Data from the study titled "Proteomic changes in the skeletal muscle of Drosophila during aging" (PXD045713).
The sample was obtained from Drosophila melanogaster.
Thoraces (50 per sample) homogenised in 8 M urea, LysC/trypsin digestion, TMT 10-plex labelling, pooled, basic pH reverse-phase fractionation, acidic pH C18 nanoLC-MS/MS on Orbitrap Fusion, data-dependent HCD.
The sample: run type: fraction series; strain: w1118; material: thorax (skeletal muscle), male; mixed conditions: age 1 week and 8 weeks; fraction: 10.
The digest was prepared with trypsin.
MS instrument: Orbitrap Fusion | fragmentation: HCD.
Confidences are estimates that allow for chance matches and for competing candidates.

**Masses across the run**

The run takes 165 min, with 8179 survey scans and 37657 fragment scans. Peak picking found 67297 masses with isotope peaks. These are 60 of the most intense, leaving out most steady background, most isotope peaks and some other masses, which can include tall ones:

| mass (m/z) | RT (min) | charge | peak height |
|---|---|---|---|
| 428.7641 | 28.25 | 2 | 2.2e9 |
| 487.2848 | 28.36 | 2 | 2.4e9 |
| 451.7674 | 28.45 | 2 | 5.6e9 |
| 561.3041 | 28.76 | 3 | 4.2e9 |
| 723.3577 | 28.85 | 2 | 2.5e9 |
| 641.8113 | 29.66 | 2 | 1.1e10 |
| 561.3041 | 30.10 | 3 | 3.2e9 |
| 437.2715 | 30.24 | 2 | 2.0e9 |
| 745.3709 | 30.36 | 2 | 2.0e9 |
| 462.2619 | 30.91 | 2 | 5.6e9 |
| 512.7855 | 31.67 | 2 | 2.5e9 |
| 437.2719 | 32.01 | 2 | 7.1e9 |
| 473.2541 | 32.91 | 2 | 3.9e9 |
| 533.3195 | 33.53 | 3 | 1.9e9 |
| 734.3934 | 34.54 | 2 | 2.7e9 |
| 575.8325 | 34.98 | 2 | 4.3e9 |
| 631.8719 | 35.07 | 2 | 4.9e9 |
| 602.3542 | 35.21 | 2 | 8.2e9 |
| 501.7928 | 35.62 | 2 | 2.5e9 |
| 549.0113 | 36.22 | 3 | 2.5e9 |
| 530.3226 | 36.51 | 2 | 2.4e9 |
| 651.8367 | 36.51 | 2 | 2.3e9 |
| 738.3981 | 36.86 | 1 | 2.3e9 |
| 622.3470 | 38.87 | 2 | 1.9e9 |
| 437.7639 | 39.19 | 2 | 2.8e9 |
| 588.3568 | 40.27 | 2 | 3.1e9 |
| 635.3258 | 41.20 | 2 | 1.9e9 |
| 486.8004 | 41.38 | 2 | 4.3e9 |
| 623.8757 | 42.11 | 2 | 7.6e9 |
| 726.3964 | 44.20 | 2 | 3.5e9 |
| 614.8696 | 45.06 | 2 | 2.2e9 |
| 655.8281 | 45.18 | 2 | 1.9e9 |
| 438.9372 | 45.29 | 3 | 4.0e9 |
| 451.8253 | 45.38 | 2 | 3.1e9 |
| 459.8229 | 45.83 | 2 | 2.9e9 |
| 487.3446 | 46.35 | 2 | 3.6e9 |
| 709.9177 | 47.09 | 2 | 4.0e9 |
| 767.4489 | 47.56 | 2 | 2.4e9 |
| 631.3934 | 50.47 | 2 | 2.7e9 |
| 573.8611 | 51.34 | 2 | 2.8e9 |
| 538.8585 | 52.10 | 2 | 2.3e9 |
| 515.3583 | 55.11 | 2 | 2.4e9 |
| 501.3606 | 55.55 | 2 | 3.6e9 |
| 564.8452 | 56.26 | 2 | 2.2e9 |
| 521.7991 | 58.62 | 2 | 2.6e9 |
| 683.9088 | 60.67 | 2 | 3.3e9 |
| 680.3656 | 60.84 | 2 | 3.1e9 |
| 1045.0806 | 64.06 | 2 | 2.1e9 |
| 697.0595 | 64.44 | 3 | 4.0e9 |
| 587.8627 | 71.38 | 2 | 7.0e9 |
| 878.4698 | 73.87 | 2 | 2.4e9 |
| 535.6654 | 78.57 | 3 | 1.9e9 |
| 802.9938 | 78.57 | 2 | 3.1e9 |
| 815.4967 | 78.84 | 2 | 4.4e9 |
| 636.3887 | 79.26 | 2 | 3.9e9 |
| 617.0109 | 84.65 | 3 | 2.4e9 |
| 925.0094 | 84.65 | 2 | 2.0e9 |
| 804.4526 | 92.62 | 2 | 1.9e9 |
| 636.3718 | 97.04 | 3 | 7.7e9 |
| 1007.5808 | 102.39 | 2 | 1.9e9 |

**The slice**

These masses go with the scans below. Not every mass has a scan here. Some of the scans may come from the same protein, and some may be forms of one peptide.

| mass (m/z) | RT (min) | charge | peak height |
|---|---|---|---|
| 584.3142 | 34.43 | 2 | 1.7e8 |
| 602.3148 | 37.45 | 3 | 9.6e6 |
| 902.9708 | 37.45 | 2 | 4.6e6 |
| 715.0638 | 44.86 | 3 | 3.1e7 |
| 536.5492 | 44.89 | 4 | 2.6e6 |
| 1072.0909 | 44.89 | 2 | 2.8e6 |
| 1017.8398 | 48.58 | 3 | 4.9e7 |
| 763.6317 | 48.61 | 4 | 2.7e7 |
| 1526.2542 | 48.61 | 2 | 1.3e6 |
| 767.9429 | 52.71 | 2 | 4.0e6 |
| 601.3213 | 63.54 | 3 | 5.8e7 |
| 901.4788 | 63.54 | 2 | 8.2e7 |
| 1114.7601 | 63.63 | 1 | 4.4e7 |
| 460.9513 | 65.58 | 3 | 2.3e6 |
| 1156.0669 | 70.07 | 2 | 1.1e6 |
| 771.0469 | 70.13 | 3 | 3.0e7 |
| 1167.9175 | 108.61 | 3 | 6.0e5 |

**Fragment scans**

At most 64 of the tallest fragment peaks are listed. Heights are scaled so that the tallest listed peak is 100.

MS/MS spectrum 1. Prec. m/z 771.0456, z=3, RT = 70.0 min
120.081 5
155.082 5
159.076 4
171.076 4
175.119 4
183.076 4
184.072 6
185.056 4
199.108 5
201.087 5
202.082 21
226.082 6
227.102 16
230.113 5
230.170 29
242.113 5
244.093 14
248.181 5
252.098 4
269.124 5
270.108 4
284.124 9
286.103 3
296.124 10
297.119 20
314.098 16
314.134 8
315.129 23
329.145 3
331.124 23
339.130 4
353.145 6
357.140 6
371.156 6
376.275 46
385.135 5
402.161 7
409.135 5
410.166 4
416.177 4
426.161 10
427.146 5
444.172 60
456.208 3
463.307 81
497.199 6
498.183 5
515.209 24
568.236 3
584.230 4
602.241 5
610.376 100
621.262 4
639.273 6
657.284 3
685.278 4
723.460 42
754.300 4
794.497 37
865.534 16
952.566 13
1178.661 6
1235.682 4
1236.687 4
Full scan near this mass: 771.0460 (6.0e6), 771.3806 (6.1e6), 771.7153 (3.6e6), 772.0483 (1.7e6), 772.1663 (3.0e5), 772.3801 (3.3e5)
Ranking: {"(+42.01)-ASNEASTSAAGSGPESAALFSK(+229.16)": "near certain"}
Source protein: Choline O-acetyltransferase (ChAT, P07668)
Peak assignments: 376.275 -> y1; 463.307 -> y2; 610.376 -> y3; 723.460 -> y4; 794.497 -> y5; 865.534 -> y6; 952.566 -> y7; 1178.661 -> y9; 1235.682 -> y10; 201.087 -> b2; 315.129 -> b3; 444.172 -> b4; 515.209 -> b5; 602.241 -> b6; 183.076 -> b2-H2O; 297.119 -> b3-H2O; 426.161 -> b4-H2O; 427.146 -> b4-NH3; 497.199 -> b5-H2O; 498.183 -> b5-NH3; 584.230 -> b6-H2O; 685.278 -> b7-H2O; 416.177 -> a4; 155.082 -> internal GP; 159.076 -> internal AS; 184.072 -> internal SN-H2O; 199.108 -> internal PE-CO; 202.082 -> internal SN; 226.082 -> internal NE-H2O; 227.102 -> internal PE; 230.113 -> internal SAA; 242.113 -> internal SGP; 244.093 -> internal NE; 284.124 -> internal GPE; 296.124 -> internal PES-H2O; 314.134 -> internal PES; 331.124 -> internal SNE; 371.156 -> internal SGPE; 402.161 -> internal SNEA; 456.208 -> internal PESAA; 120.081 -> Imm-F; 230.170 -> tag ion; 1236.687 -> y10 isotope

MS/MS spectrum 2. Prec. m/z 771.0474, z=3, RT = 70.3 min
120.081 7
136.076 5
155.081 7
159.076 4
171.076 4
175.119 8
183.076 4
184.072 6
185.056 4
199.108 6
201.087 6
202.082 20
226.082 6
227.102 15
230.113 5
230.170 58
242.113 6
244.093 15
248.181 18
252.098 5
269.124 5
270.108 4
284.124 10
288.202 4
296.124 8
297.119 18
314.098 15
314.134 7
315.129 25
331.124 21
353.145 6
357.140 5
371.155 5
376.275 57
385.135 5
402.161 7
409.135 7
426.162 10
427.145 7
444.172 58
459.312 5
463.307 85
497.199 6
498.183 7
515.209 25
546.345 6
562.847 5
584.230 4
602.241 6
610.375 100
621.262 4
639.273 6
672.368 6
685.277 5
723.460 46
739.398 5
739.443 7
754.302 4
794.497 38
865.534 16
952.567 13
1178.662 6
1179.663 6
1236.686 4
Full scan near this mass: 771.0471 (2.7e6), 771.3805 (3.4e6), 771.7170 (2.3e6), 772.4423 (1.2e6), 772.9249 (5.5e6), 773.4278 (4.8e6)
Same precursor as scan 1 and at about the same time. The peaks in common include scan 1's y1, y2, y3, y4, y5, y6, y7 and y9.
Ranking: {"(+42.01)-ASNEASTSAAGSGPESAALFSK(+229.16)": "near certain"}
Source protein: Choline O-acetyltransferase (ChAT, P07668)
Peak assignments: 376.275 -> y1; 463.307 -> y2; 610.375 -> y3; 723.460 -> y4; 794.497 -> y5; 865.534 -> y6; 952.567 -> y7; 1178.662 -> y9; 201.087 -> b2; 315.129 -> b3; 444.172 -> b4; 515.209 -> b5; 602.241 -> b6; 183.076 -> b2-H2O; 297.119 -> b3-H2O; 426.162 -> b4-H2O; 427.145 -> b4-NH3; 497.199 -> b5-H2O; 498.183 -> b5-NH3; 584.230 -> b6-H2O; 685.277 -> b7-H2O; 155.081 -> internal GP; 159.076 -> internal AS; 184.072 -> internal SN-H2O; 199.108 -> internal PE-CO; 202.082 -> internal SN; 226.082 -> internal NE-H2O; 227.102 -> internal PE; 230.113 -> internal SAA; 242.113 -> internal SGP; 244.093 -> internal NE; 284.124 -> internal GPE; 296.124 -> internal PES-H2O; 314.134 -> internal PES; 331.124 -> internal SNE; 371.155 -> internal SGPE; 402.161 -> internal SNEA; 120.081 -> Imm-F; 230.170 -> tag ion; 1179.663 -> y9 isotope

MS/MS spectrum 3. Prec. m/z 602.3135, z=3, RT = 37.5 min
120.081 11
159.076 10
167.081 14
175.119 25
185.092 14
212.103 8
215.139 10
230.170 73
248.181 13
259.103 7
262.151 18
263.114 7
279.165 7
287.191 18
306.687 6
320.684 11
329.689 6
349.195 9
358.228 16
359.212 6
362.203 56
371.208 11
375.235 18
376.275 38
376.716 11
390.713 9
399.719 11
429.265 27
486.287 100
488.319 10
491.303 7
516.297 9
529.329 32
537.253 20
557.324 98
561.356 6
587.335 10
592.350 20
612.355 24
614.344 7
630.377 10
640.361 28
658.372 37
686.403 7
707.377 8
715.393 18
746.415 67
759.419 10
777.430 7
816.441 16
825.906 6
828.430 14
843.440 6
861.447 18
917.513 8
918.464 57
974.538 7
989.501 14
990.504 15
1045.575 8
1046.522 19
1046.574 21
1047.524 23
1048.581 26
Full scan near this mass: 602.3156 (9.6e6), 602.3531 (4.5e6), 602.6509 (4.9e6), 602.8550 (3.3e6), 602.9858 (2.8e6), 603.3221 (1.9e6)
Ranking: {"(+229.16)-GAAGATTGAGDSGNLLSR": "very likely"}
Source protein: FI17817p1 (Tango5, Q9W2S1)
Peak assignments: 175.119 -> y1; 262.151 -> y2; 375.235 -> y3; 488.319 -> y4; 746.415 -> y7; 861.447 -> y8; 918.464 -> y9; 989.501 -> y10; 1046.522 -> y11; 287.191 -> b1; 358.228 -> b2; 429.265 -> b3; 486.287 -> b4; 557.324 -> b5; 658.372 -> b6; 759.419 -> b7; 816.441 -> b8; 640.361 -> b6-H2O; 529.329 -> a5; 630.377 -> a6; 159.076 -> internal TG; 259.103 -> internal SGN; 230.170 -> tag ion; 990.504 -> y10 isotope; 1047.524 -> y11 isotope
Apparently also in the isolation window: (+229.16)-GPIDTDK(+229.16) (2+), giving 376.275 -> y1; 491.303 -> y2; 592.350 -> y3; 612.355 -> b4; 707.377 -> y4; 828.430 -> b6; 917.513 -> y6

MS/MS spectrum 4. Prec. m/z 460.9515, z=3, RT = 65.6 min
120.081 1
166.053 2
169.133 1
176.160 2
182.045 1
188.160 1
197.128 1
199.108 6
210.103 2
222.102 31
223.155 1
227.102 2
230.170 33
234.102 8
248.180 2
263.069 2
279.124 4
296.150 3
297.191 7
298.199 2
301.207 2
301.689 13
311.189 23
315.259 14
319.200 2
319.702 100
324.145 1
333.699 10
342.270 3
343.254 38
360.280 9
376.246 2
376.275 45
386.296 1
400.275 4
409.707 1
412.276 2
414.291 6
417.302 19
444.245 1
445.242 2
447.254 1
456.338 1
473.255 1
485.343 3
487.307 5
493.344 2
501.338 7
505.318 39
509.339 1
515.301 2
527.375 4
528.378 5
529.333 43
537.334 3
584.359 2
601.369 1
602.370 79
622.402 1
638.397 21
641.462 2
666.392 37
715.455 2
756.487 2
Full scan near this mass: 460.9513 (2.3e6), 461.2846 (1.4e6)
Ranking: {"(+229.16)-IWHIPEK(+229.16)": "near certain"}
Source protein: Coronin (A2VEW7)
Peak assignments: 376.275 -> y1; 505.318 -> y2; 602.370 -> y3; 301.689 -> y3++; 715.455 -> y4; 343.254 -> b1; 529.333 -> b2; 666.392 -> b3; 333.699 -> b3++; 487.307 -> y2-H2O; 584.359 -> y3-H2O; 315.259 -> a1; 501.338 -> a2; 638.397 -> a3; 199.108 -> internal PE-CO; 227.102 -> internal PE; 296.150 -> internal WH-CO; 324.145 -> internal WH; 230.170 -> tag ion

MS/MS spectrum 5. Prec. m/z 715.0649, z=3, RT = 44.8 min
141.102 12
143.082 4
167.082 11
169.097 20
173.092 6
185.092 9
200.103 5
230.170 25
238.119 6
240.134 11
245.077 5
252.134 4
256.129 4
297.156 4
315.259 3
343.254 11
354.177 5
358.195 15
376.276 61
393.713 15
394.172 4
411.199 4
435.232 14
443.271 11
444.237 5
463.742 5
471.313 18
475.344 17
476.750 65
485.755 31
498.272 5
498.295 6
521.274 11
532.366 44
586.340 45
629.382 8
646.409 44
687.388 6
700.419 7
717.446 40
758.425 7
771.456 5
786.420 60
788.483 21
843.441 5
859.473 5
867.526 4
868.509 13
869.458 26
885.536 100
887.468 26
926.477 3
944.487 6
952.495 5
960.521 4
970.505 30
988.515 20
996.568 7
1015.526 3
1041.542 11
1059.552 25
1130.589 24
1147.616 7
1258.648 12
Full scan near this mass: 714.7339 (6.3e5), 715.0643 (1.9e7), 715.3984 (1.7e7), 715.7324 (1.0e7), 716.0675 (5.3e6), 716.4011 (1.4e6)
Ranking: {"(+229.16)-LQDEATTAAQPAANGVK(+229.16)": "near certain"}
Source protein: Novel acetylcholine receptor chaperone (BEST:CK00246, Q8T0T9)
Peak assignments: 376.276 -> y1; 475.344 -> y2; 532.366 -> y3; 646.409 -> y4; 717.446 -> y5; 788.483 -> y6; 885.536 -> y7; 443.271 -> y7++; 343.254 -> b1; 471.313 -> b2; 586.340 -> b3; 786.420 -> b5; 887.468 -> b6; 988.515 -> b7; 1059.552 -> b8; 1130.589 -> b9; 1258.648 -> b10; 629.382 -> y4-NH3; 700.419 -> y5-NH3; 771.456 -> y6-NH3; 868.509 -> y7-NH3; 996.568 -> y8-NH3; 869.458 -> b6-H2O; 970.505 -> b7-H2O; 1041.542 -> b8-H2O; 315.259 -> a1; 758.425 -> a5; 859.473 -> a6; 960.521 -> a7; 141.102 -> internal PA-CO; 143.082 -> internal AA; 169.097 -> internal PA; 173.092 -> internal AT; 200.103 -> internal AQ; 240.134 -> internal PAA; 245.077 -> internal DE; 297.156 -> internal AQP; 354.177 -> internal PAAN; 411.199 -> internal PAANG; 230.170 -> tag ion

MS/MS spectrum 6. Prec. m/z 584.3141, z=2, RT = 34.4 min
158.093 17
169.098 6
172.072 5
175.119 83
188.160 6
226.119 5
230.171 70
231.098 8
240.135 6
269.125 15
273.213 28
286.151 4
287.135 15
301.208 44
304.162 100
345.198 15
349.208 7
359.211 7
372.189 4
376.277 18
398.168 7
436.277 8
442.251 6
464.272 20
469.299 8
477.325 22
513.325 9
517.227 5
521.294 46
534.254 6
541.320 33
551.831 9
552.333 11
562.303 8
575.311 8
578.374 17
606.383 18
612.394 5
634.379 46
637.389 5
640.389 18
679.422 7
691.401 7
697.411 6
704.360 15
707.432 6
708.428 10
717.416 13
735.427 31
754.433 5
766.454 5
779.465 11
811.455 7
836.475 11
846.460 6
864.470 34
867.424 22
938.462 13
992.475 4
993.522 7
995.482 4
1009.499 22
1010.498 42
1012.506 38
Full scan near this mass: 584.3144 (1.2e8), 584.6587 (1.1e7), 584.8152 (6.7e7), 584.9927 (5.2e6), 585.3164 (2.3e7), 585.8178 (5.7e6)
Ranking: {"(+229.16)-AYGLTEER": "near certain"}
Source protein: Mitochondrial proton/calcium exchanger protein (Letm1, P91927)
Peak assignments: 175.119 -> y1; 304.162 -> y2; 534.254 -> y4; 704.360 -> y6; 867.424 -> y7; 301.208 -> b1; 464.272 -> b2; 521.294 -> b3; 634.379 -> b4; 735.427 -> b5; 864.470 -> b6; 158.093 -> y1-NH3; 286.151 -> y2-H2O; 287.135 -> y2-NH3; 517.227 -> y4-NH3; 717.416 -> b5-H2O; 846.460 -> b6-H2O; 273.213 -> a1; 436.277 -> a2; 606.383 -> a4; 707.432 -> a5; 836.475 -> a6; 575.311 -> p-H2O++; 231.098 -> internal TE; 230.171 -> tag ion

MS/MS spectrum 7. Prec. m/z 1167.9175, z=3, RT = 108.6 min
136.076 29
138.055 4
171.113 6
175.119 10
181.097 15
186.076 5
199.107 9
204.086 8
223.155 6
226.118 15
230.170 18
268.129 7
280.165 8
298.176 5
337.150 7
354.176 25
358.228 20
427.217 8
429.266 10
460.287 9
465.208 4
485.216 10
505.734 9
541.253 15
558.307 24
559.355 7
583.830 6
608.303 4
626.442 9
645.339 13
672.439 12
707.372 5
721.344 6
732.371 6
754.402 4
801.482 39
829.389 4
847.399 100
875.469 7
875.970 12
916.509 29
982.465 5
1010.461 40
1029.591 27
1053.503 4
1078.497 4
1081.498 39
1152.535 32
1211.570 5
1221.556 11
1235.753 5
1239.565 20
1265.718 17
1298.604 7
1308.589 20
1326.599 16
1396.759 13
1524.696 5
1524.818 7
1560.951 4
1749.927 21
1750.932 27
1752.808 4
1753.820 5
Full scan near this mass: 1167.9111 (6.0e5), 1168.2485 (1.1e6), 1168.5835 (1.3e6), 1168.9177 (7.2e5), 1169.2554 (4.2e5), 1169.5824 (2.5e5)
Ranking: {"(+229.16)-QAESSDYAASSPTVEPQQMVHIDELVATIR": "near certain"}
Source protein: Mitochondrial proton/calcium exchanger protein (Letm1, P91927)
Peak assignments: 175.119 -> y1; 460.287 -> y4; 559.355 -> y5; 672.439 -> y6; 801.482 -> y7; 916.509 -> y8; 1029.591 -> y9; 583.830 -> y10++; 1265.718 -> y11; 1396.759 -> y12; 1524.818 -> y13; 1749.927 -> y15; 875.469 -> y15++; 358.228 -> b1; 429.266 -> b2; 558.307 -> b3; 645.339 -> b4; 732.371 -> b5; 847.399 -> b6; 1010.461 -> b7; 1081.498 -> b8; 1152.535 -> b9; 1239.565 -> b10; 1326.599 -> b11; 1524.696 -> b13; 1752.808 -> b15; 754.402 -> y13-NH3++; 829.389 -> b6-H2O; 1221.556 -> b10-H2O; 1308.589 -> b11-H2O; 982.465 -> a7; 1053.503 -> a8; 1211.570 -> a10; 1298.604 -> a11; 171.113 -> internal VA; 181.097 -> internal PT-H2O; 199.107 -> internal PT; 226.118 -> internal PQ; 280.165 -> internal PTV-H2O; 298.176 -> internal PTV; 354.176 -> internal PQQ; 427.217 -> internal PTVE; 485.216 -> internal PQQM; 721.344 -> internal PQQMVH; 136.076 -> Imm-Y; 230.170 -> tag ion; 875.970 -> y15++ isotope; 1750.932 -> y15 isotope; 1753.820 -> b15 isotope

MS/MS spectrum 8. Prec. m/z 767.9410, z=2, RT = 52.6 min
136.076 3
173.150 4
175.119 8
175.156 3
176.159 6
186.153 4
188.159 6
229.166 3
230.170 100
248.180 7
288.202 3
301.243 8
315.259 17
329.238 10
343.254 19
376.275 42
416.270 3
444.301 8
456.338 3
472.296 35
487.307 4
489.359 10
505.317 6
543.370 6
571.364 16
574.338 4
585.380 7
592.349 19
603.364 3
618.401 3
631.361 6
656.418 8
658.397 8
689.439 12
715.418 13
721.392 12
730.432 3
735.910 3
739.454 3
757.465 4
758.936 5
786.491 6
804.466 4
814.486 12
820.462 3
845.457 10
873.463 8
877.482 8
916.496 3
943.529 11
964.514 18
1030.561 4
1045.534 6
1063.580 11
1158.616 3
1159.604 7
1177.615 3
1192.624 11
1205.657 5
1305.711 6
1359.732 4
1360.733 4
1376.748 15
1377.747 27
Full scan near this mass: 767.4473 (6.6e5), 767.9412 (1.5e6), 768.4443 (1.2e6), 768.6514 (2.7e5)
Ranking: {"(+229.16)-LEVSGVESEK(+229.16)": "near certain"}
Source protein: LD29807p (GalT4, Q9VLS8)
Peak assignments: 376.275 -> y1; 505.317 -> y2; 592.349 -> y3; 721.392 -> y4; 820.462 -> y5; 877.482 -> y6; 964.514 -> y7; 1063.580 -> y8; 1192.624 -> y9; 343.254 -> b1; 472.296 -> b2; 571.364 -> b3; 658.397 -> b4; 715.418 -> b5; 814.486 -> b6; 943.529 -> b7; 1030.561 -> b8; 1159.604 -> b9; 487.307 -> y2-H2O; 574.338 -> y3-H2O; 315.259 -> a1; 444.301 -> a2; 543.370 -> a3; 786.491 -> a6; 758.936 -> p-H2O++; 230.170 -> tag ion
Apparently also in the isolation window: (+229.16)-VSSQVDAEIK(+229.16) (2+), giving 416.270 -> b2; 489.359 -> y2; 618.401 -> y3; 631.361 -> b4; 689.439 -> y4; 730.432 -> b5; 804.466 -> y5; 845.457 -> b6; 916.496 -> b7; 1045.534 -> b8; 1158.616 -> b9; 1205.657 -> y9

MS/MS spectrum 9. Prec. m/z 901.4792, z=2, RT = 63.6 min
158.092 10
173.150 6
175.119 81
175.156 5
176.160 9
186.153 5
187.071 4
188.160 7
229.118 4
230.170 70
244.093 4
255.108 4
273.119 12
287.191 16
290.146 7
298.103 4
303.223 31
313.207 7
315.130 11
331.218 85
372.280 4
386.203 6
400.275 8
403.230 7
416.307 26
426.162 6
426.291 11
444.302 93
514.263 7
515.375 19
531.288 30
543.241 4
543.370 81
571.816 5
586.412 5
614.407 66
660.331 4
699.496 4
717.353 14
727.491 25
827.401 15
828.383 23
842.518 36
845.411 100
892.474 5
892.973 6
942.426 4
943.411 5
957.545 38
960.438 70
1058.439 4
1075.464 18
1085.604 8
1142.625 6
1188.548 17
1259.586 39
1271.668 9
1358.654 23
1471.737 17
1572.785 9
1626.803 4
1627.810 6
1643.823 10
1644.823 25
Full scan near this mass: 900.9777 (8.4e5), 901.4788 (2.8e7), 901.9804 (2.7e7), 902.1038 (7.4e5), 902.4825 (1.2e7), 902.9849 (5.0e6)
Ranking: {"(+229.16)-TLVALDDQGEQLDR": "near certain"}
Source protein: Synaptosomal-associated protein 25 (Snap25, P36975)
Peak assignments: 175.119 -> y1; 290.146 -> y2; 403.230 -> y3; 531.288 -> y4; 660.331 -> y5; 717.353 -> y6; 845.411 -> y7; 960.438 -> y8; 1075.464 -> y9; 1188.548 -> y10; 1259.586 -> y11; 1358.654 -> y12; 1471.737 -> y13; 331.218 -> b1; 444.302 -> b2; 543.370 -> b3; 614.407 -> b4; 727.491 -> b5; 842.518 -> b6; 957.545 -> b7; 1085.604 -> b8; 1142.625 -> b9; 1271.668 -> b10; 158.092 -> y1-NH3; 273.119 -> y2-NH3; 386.203 -> y3-NH3; 514.263 -> y4-NH3; 827.401 -> y7-H2O; 828.383 -> y7-NH3; 942.426 -> y8-H2O; 943.411 -> y8-NH3; 1058.439 -> y9-NH3; 426.291 -> b2-H2O; 303.223 -> a1; 416.307 -> a2; 515.375 -> a3; 586.412 -> a4; 699.496 -> a5; 892.474 -> p-H2O++; 892.973 -> p-NH3++; 187.071 -> internal GE; 229.118 -> internal LD; 244.093 -> internal DQ; 315.130 -> internal QGE; 230.170 -> tag ion

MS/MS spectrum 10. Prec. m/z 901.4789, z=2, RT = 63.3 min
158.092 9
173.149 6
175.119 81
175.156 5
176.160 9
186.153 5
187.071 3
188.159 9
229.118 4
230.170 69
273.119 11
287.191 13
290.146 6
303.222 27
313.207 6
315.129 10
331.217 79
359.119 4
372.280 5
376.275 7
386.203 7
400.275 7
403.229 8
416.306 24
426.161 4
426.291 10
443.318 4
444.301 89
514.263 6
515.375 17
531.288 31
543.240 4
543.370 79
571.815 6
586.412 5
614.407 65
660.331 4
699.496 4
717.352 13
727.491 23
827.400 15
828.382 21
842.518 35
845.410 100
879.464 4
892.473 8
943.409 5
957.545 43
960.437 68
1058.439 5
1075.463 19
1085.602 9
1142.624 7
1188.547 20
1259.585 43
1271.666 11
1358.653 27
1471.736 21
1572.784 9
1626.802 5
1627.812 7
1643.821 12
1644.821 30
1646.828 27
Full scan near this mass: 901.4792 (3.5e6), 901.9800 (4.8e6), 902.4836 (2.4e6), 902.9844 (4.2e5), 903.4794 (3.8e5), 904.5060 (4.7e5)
Same precursor as scan 9 and at about the same time. Recurring here: that scan's y6, y7, y8, y9, y10, y11, y12 and y13.
Ranking: {"(+229.16)-TLVALDDQGEQLDR": "near certain"}
Source protein: Synaptosomal-associated protein 25 (Snap25, P36975)
Peak assignments: 175.119 -> y1; 290.146 -> y2; 403.229 -> y3; 531.288 -> y4; 660.331 -> y5; 717.352 -> y6; 845.410 -> y7; 960.437 -> y8; 1075.463 -> y9; 1188.547 -> y10; 1259.585 -> y11; 1358.653 -> y12; 1471.736 -> y13; 331.217 -> b1; 444.301 -> b2; 543.370 -> b3; 614.407 -> b4; 727.491 -> b5; 842.518 -> b6; 957.545 -> b7; 1085.602 -> b8; 1142.624 -> b9; 1271.666 -> b10; 158.092 -> y1-NH3; 273.119 -> y2-NH3; 386.203 -> y3-NH3; 514.263 -> y4-NH3; 827.400 -> y7-H2O; 828.382 -> y7-NH3; 943.409 -> y8-NH3; 1058.439 -> y9-NH3; 426.291 -> b2-H2O; 303.222 -> a1; 416.306 -> a2; 515.375 -> a3; 586.412 -> a4; 699.496 -> a5; 892.473 -> p-H2O++; 187.071 -> internal GE; 229.118 -> internal LD; 315.129 -> internal QGE; 359.119 -> internal DDQ; 230.170 -> tag ion

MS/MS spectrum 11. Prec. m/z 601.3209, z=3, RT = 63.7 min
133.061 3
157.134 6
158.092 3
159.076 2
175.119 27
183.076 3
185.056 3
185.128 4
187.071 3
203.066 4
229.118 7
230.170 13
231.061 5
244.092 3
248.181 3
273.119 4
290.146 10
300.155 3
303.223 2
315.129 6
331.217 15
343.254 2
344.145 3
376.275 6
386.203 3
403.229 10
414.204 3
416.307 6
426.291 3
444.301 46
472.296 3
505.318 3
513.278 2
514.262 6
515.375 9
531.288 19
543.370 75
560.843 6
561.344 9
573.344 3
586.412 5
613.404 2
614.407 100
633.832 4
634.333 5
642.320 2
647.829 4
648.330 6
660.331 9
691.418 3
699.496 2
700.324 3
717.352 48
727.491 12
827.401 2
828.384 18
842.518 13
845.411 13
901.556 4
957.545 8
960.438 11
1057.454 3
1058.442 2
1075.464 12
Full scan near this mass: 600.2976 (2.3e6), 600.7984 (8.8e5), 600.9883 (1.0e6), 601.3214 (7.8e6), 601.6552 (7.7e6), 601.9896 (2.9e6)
Same neutral mass as scan 10, in a different charge state and at about the same time. The peaks in common include scan 10's y2, y3, y4, y5, y6, y7, y8 and y9.
Ranking: {"(+229.16)-TLVALDDQGEQLDR": "near certain"}
Source protein: Synaptosomal-associated protein 25 (Snap25, P36975)
Peak assignments: 175.119 -> y1; 290.146 -> y2; 403.229 -> y3; 531.288 -> y4; 660.331 -> y5; 717.352 -> y6; 845.411 -> y7; 960.438 -> y8; 1075.464 -> y9; 331.217 -> b1; 444.301 -> b2; 543.370 -> b3; 614.407 -> b4; 727.491 -> b5; 842.518 -> b6; 957.545 -> b7; 158.092 -> y1-NH3; 273.119 -> y2-NH3; 386.203 -> y3-NH3; 513.278 -> y4-H2O; 514.262 -> y4-NH3; 642.320 -> y5-H2O; 700.324 -> y6-NH3; 827.401 -> y7-H2O; 828.384 -> y7-NH3; 414.204 -> y7-H2O++; 1057.454 -> y9-H2O; 1058.442 -> y9-NH3; 426.291 -> b2-H2O; 303.223 -> a1; 416.307 -> a2; 515.375 -> a3; 586.412 -> a4; 699.496 -> a5; 157.134 -> internal AL-CO; 159.076 -> internal GE-CO; 185.128 -> internal AL; 187.071 -> internal GE; 203.066 -> internal DD-CO; 229.118 -> internal LD; 231.061 -> internal DD; 244.092 -> internal DQ; 300.155 -> internal ALD; 315.129 -> internal QGE; 344.145 -> internal LDD; 230.170 -> tag ion

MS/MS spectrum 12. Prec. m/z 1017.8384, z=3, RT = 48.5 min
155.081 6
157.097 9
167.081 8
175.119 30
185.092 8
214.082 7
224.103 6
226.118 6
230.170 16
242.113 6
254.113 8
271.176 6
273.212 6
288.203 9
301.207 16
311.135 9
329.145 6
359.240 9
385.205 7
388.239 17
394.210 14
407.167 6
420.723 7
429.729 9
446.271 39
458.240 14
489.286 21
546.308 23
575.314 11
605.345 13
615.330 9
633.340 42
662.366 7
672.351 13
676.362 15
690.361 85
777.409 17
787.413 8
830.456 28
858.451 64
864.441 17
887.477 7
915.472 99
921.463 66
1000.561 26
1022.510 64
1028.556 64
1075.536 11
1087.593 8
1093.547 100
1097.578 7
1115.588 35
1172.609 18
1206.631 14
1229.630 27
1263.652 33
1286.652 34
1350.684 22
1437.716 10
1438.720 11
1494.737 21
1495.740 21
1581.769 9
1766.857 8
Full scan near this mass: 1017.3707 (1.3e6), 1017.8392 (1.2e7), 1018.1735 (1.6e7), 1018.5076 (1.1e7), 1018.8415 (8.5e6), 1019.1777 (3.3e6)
Ranking: {"(+229.16)-ASTGSGPAGLSGGGPSSGSSGIATGSTTESALR": "near certain"}
Source protein: Mitochondrial proton/calcium exchanger protein (Letm1, P91927)
Peak assignments: 175.119 -> y1; 288.203 -> y2; 359.240 -> y3; 446.271 -> y4; 575.314 -> y5; 676.362 -> y6; 777.409 -> y7; 864.441 -> y8; 921.463 -> y9; 1022.510 -> y10; 1093.547 -> y11; 1206.631 -> y12; 1263.652 -> y13; 1350.684 -> y14; 1437.716 -> y15; 1494.737 -> y16; 1581.769 -> y17; 301.207 -> b1; 388.239 -> b2; 489.286 -> b3; 546.308 -> b4; 633.340 -> b5; 690.361 -> b6; 787.413 -> b7; 858.451 -> b8; 915.472 -> b9; 1028.556 -> b10; 1115.588 -> b11; 1172.609 -> b12; 1229.630 -> b13; 1286.652 -> b14; 271.176 -> y2-NH3; 1075.536 -> y11-H2O; 615.330 -> b5-H2O; 672.351 -> b6-H2O; 1097.578 -> b11-H2O; 273.212 -> a1; 605.345 -> a5; 662.366 -> a6; 830.456 -> a8; 887.477 -> a9; 1000.561 -> a10; 1087.593 -> a11; 155.081 -> internal GP; 157.097 -> internal PS-CO; 167.081 -> internal PS-H2O; 185.092 -> internal PS; 224.103 -> internal SGP-H2O; 226.118 -> internal GPA; 242.113 -> internal SGP; 329.145 -> internal GPSS; 230.170 -> tag ion; 1438.720 -> y15 isotope; 1495.740 -> y16 isotope

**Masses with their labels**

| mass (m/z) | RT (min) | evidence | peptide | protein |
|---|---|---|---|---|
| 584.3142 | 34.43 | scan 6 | (+229.16)-AYGLTEER | Letm1 |
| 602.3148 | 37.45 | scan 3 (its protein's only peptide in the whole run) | (+229.16)-GAAGATTGAGDSGNLLSR | Tango5 (rests on one peptide) |
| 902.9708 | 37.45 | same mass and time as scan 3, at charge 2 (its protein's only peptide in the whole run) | (+229.16)-GAAGATTGAGDSGNLLSR | Tango5 (rests on one peptide) |
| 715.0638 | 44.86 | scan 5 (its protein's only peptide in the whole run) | (+229.16)-LQDEATTAAQPAANGVK(+229.16) | Novel acetylcholine receptor chaperone (Q8T0T9) (rests on one peptide) |
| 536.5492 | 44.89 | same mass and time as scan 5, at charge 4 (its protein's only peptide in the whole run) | (+229.16)-LQDEATTAAQPAANGVK(+229.16) | Novel acetylcholine receptor chaperone (Q8T0T9) (rests on one peptide) |
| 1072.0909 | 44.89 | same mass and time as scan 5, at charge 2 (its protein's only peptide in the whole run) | (+229.16)-LQDEATTAAQPAANGVK(+229.16) | Novel acetylcholine receptor chaperone (Q8T0T9) (rests on one peptide) |
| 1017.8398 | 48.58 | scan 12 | (+229.16)-ASTGSGPAGLSGGGPSSGSSGIATGSTTESALR | Letm1 |
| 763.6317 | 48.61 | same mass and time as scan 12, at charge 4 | (+229.16)-ASTGSGPAGLSGGGPSSGSSGIATGSTTESALR | Letm1 |
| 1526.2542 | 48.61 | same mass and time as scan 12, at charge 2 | (+229.16)-ASTGSGPAGLSGGGPSSGSSGIATGSTTESALR | Letm1 |
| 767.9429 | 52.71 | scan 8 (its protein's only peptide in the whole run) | (+229.16)-LEVSGVESEK(+229.16) | GalT4 (rests on one peptide) |
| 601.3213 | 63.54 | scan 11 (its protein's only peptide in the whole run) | (+229.16)-TLVALDDQGEQLDR | Snap25 (rests on one peptide) |
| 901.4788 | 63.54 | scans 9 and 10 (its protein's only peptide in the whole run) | (+229.16)-TLVALDDQGEQLDR | Snap25 (rests on one peptide) |
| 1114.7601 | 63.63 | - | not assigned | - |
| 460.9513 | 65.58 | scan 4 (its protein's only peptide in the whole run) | (+229.16)-IWHIPEK(+229.16) | Coronin (A2VEW7) (rests on one peptide) |
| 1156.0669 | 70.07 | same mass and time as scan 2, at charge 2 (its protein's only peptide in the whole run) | (+42.01)-ASNEASTSAAGSGPESAALFSK(+229.16) | ChAT (rests on one peptide) |
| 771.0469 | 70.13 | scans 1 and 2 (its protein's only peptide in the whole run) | (+42.01)-ASNEASTSAAGSGPESAALFSK(+229.16) | ChAT (rests on one peptide) |
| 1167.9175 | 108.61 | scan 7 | (+229.16)-QAESSDYAASSPTVEPQQMVHIDELVATIR | Letm1 |

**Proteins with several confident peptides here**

- Scans 6, 7 and 12: 3 peptides of Mitochondrial proton/calcium exchanger protein (Letm1, P91927). These scans cover residues 414-421, 649-678 and 930-962 of its 1013 residues.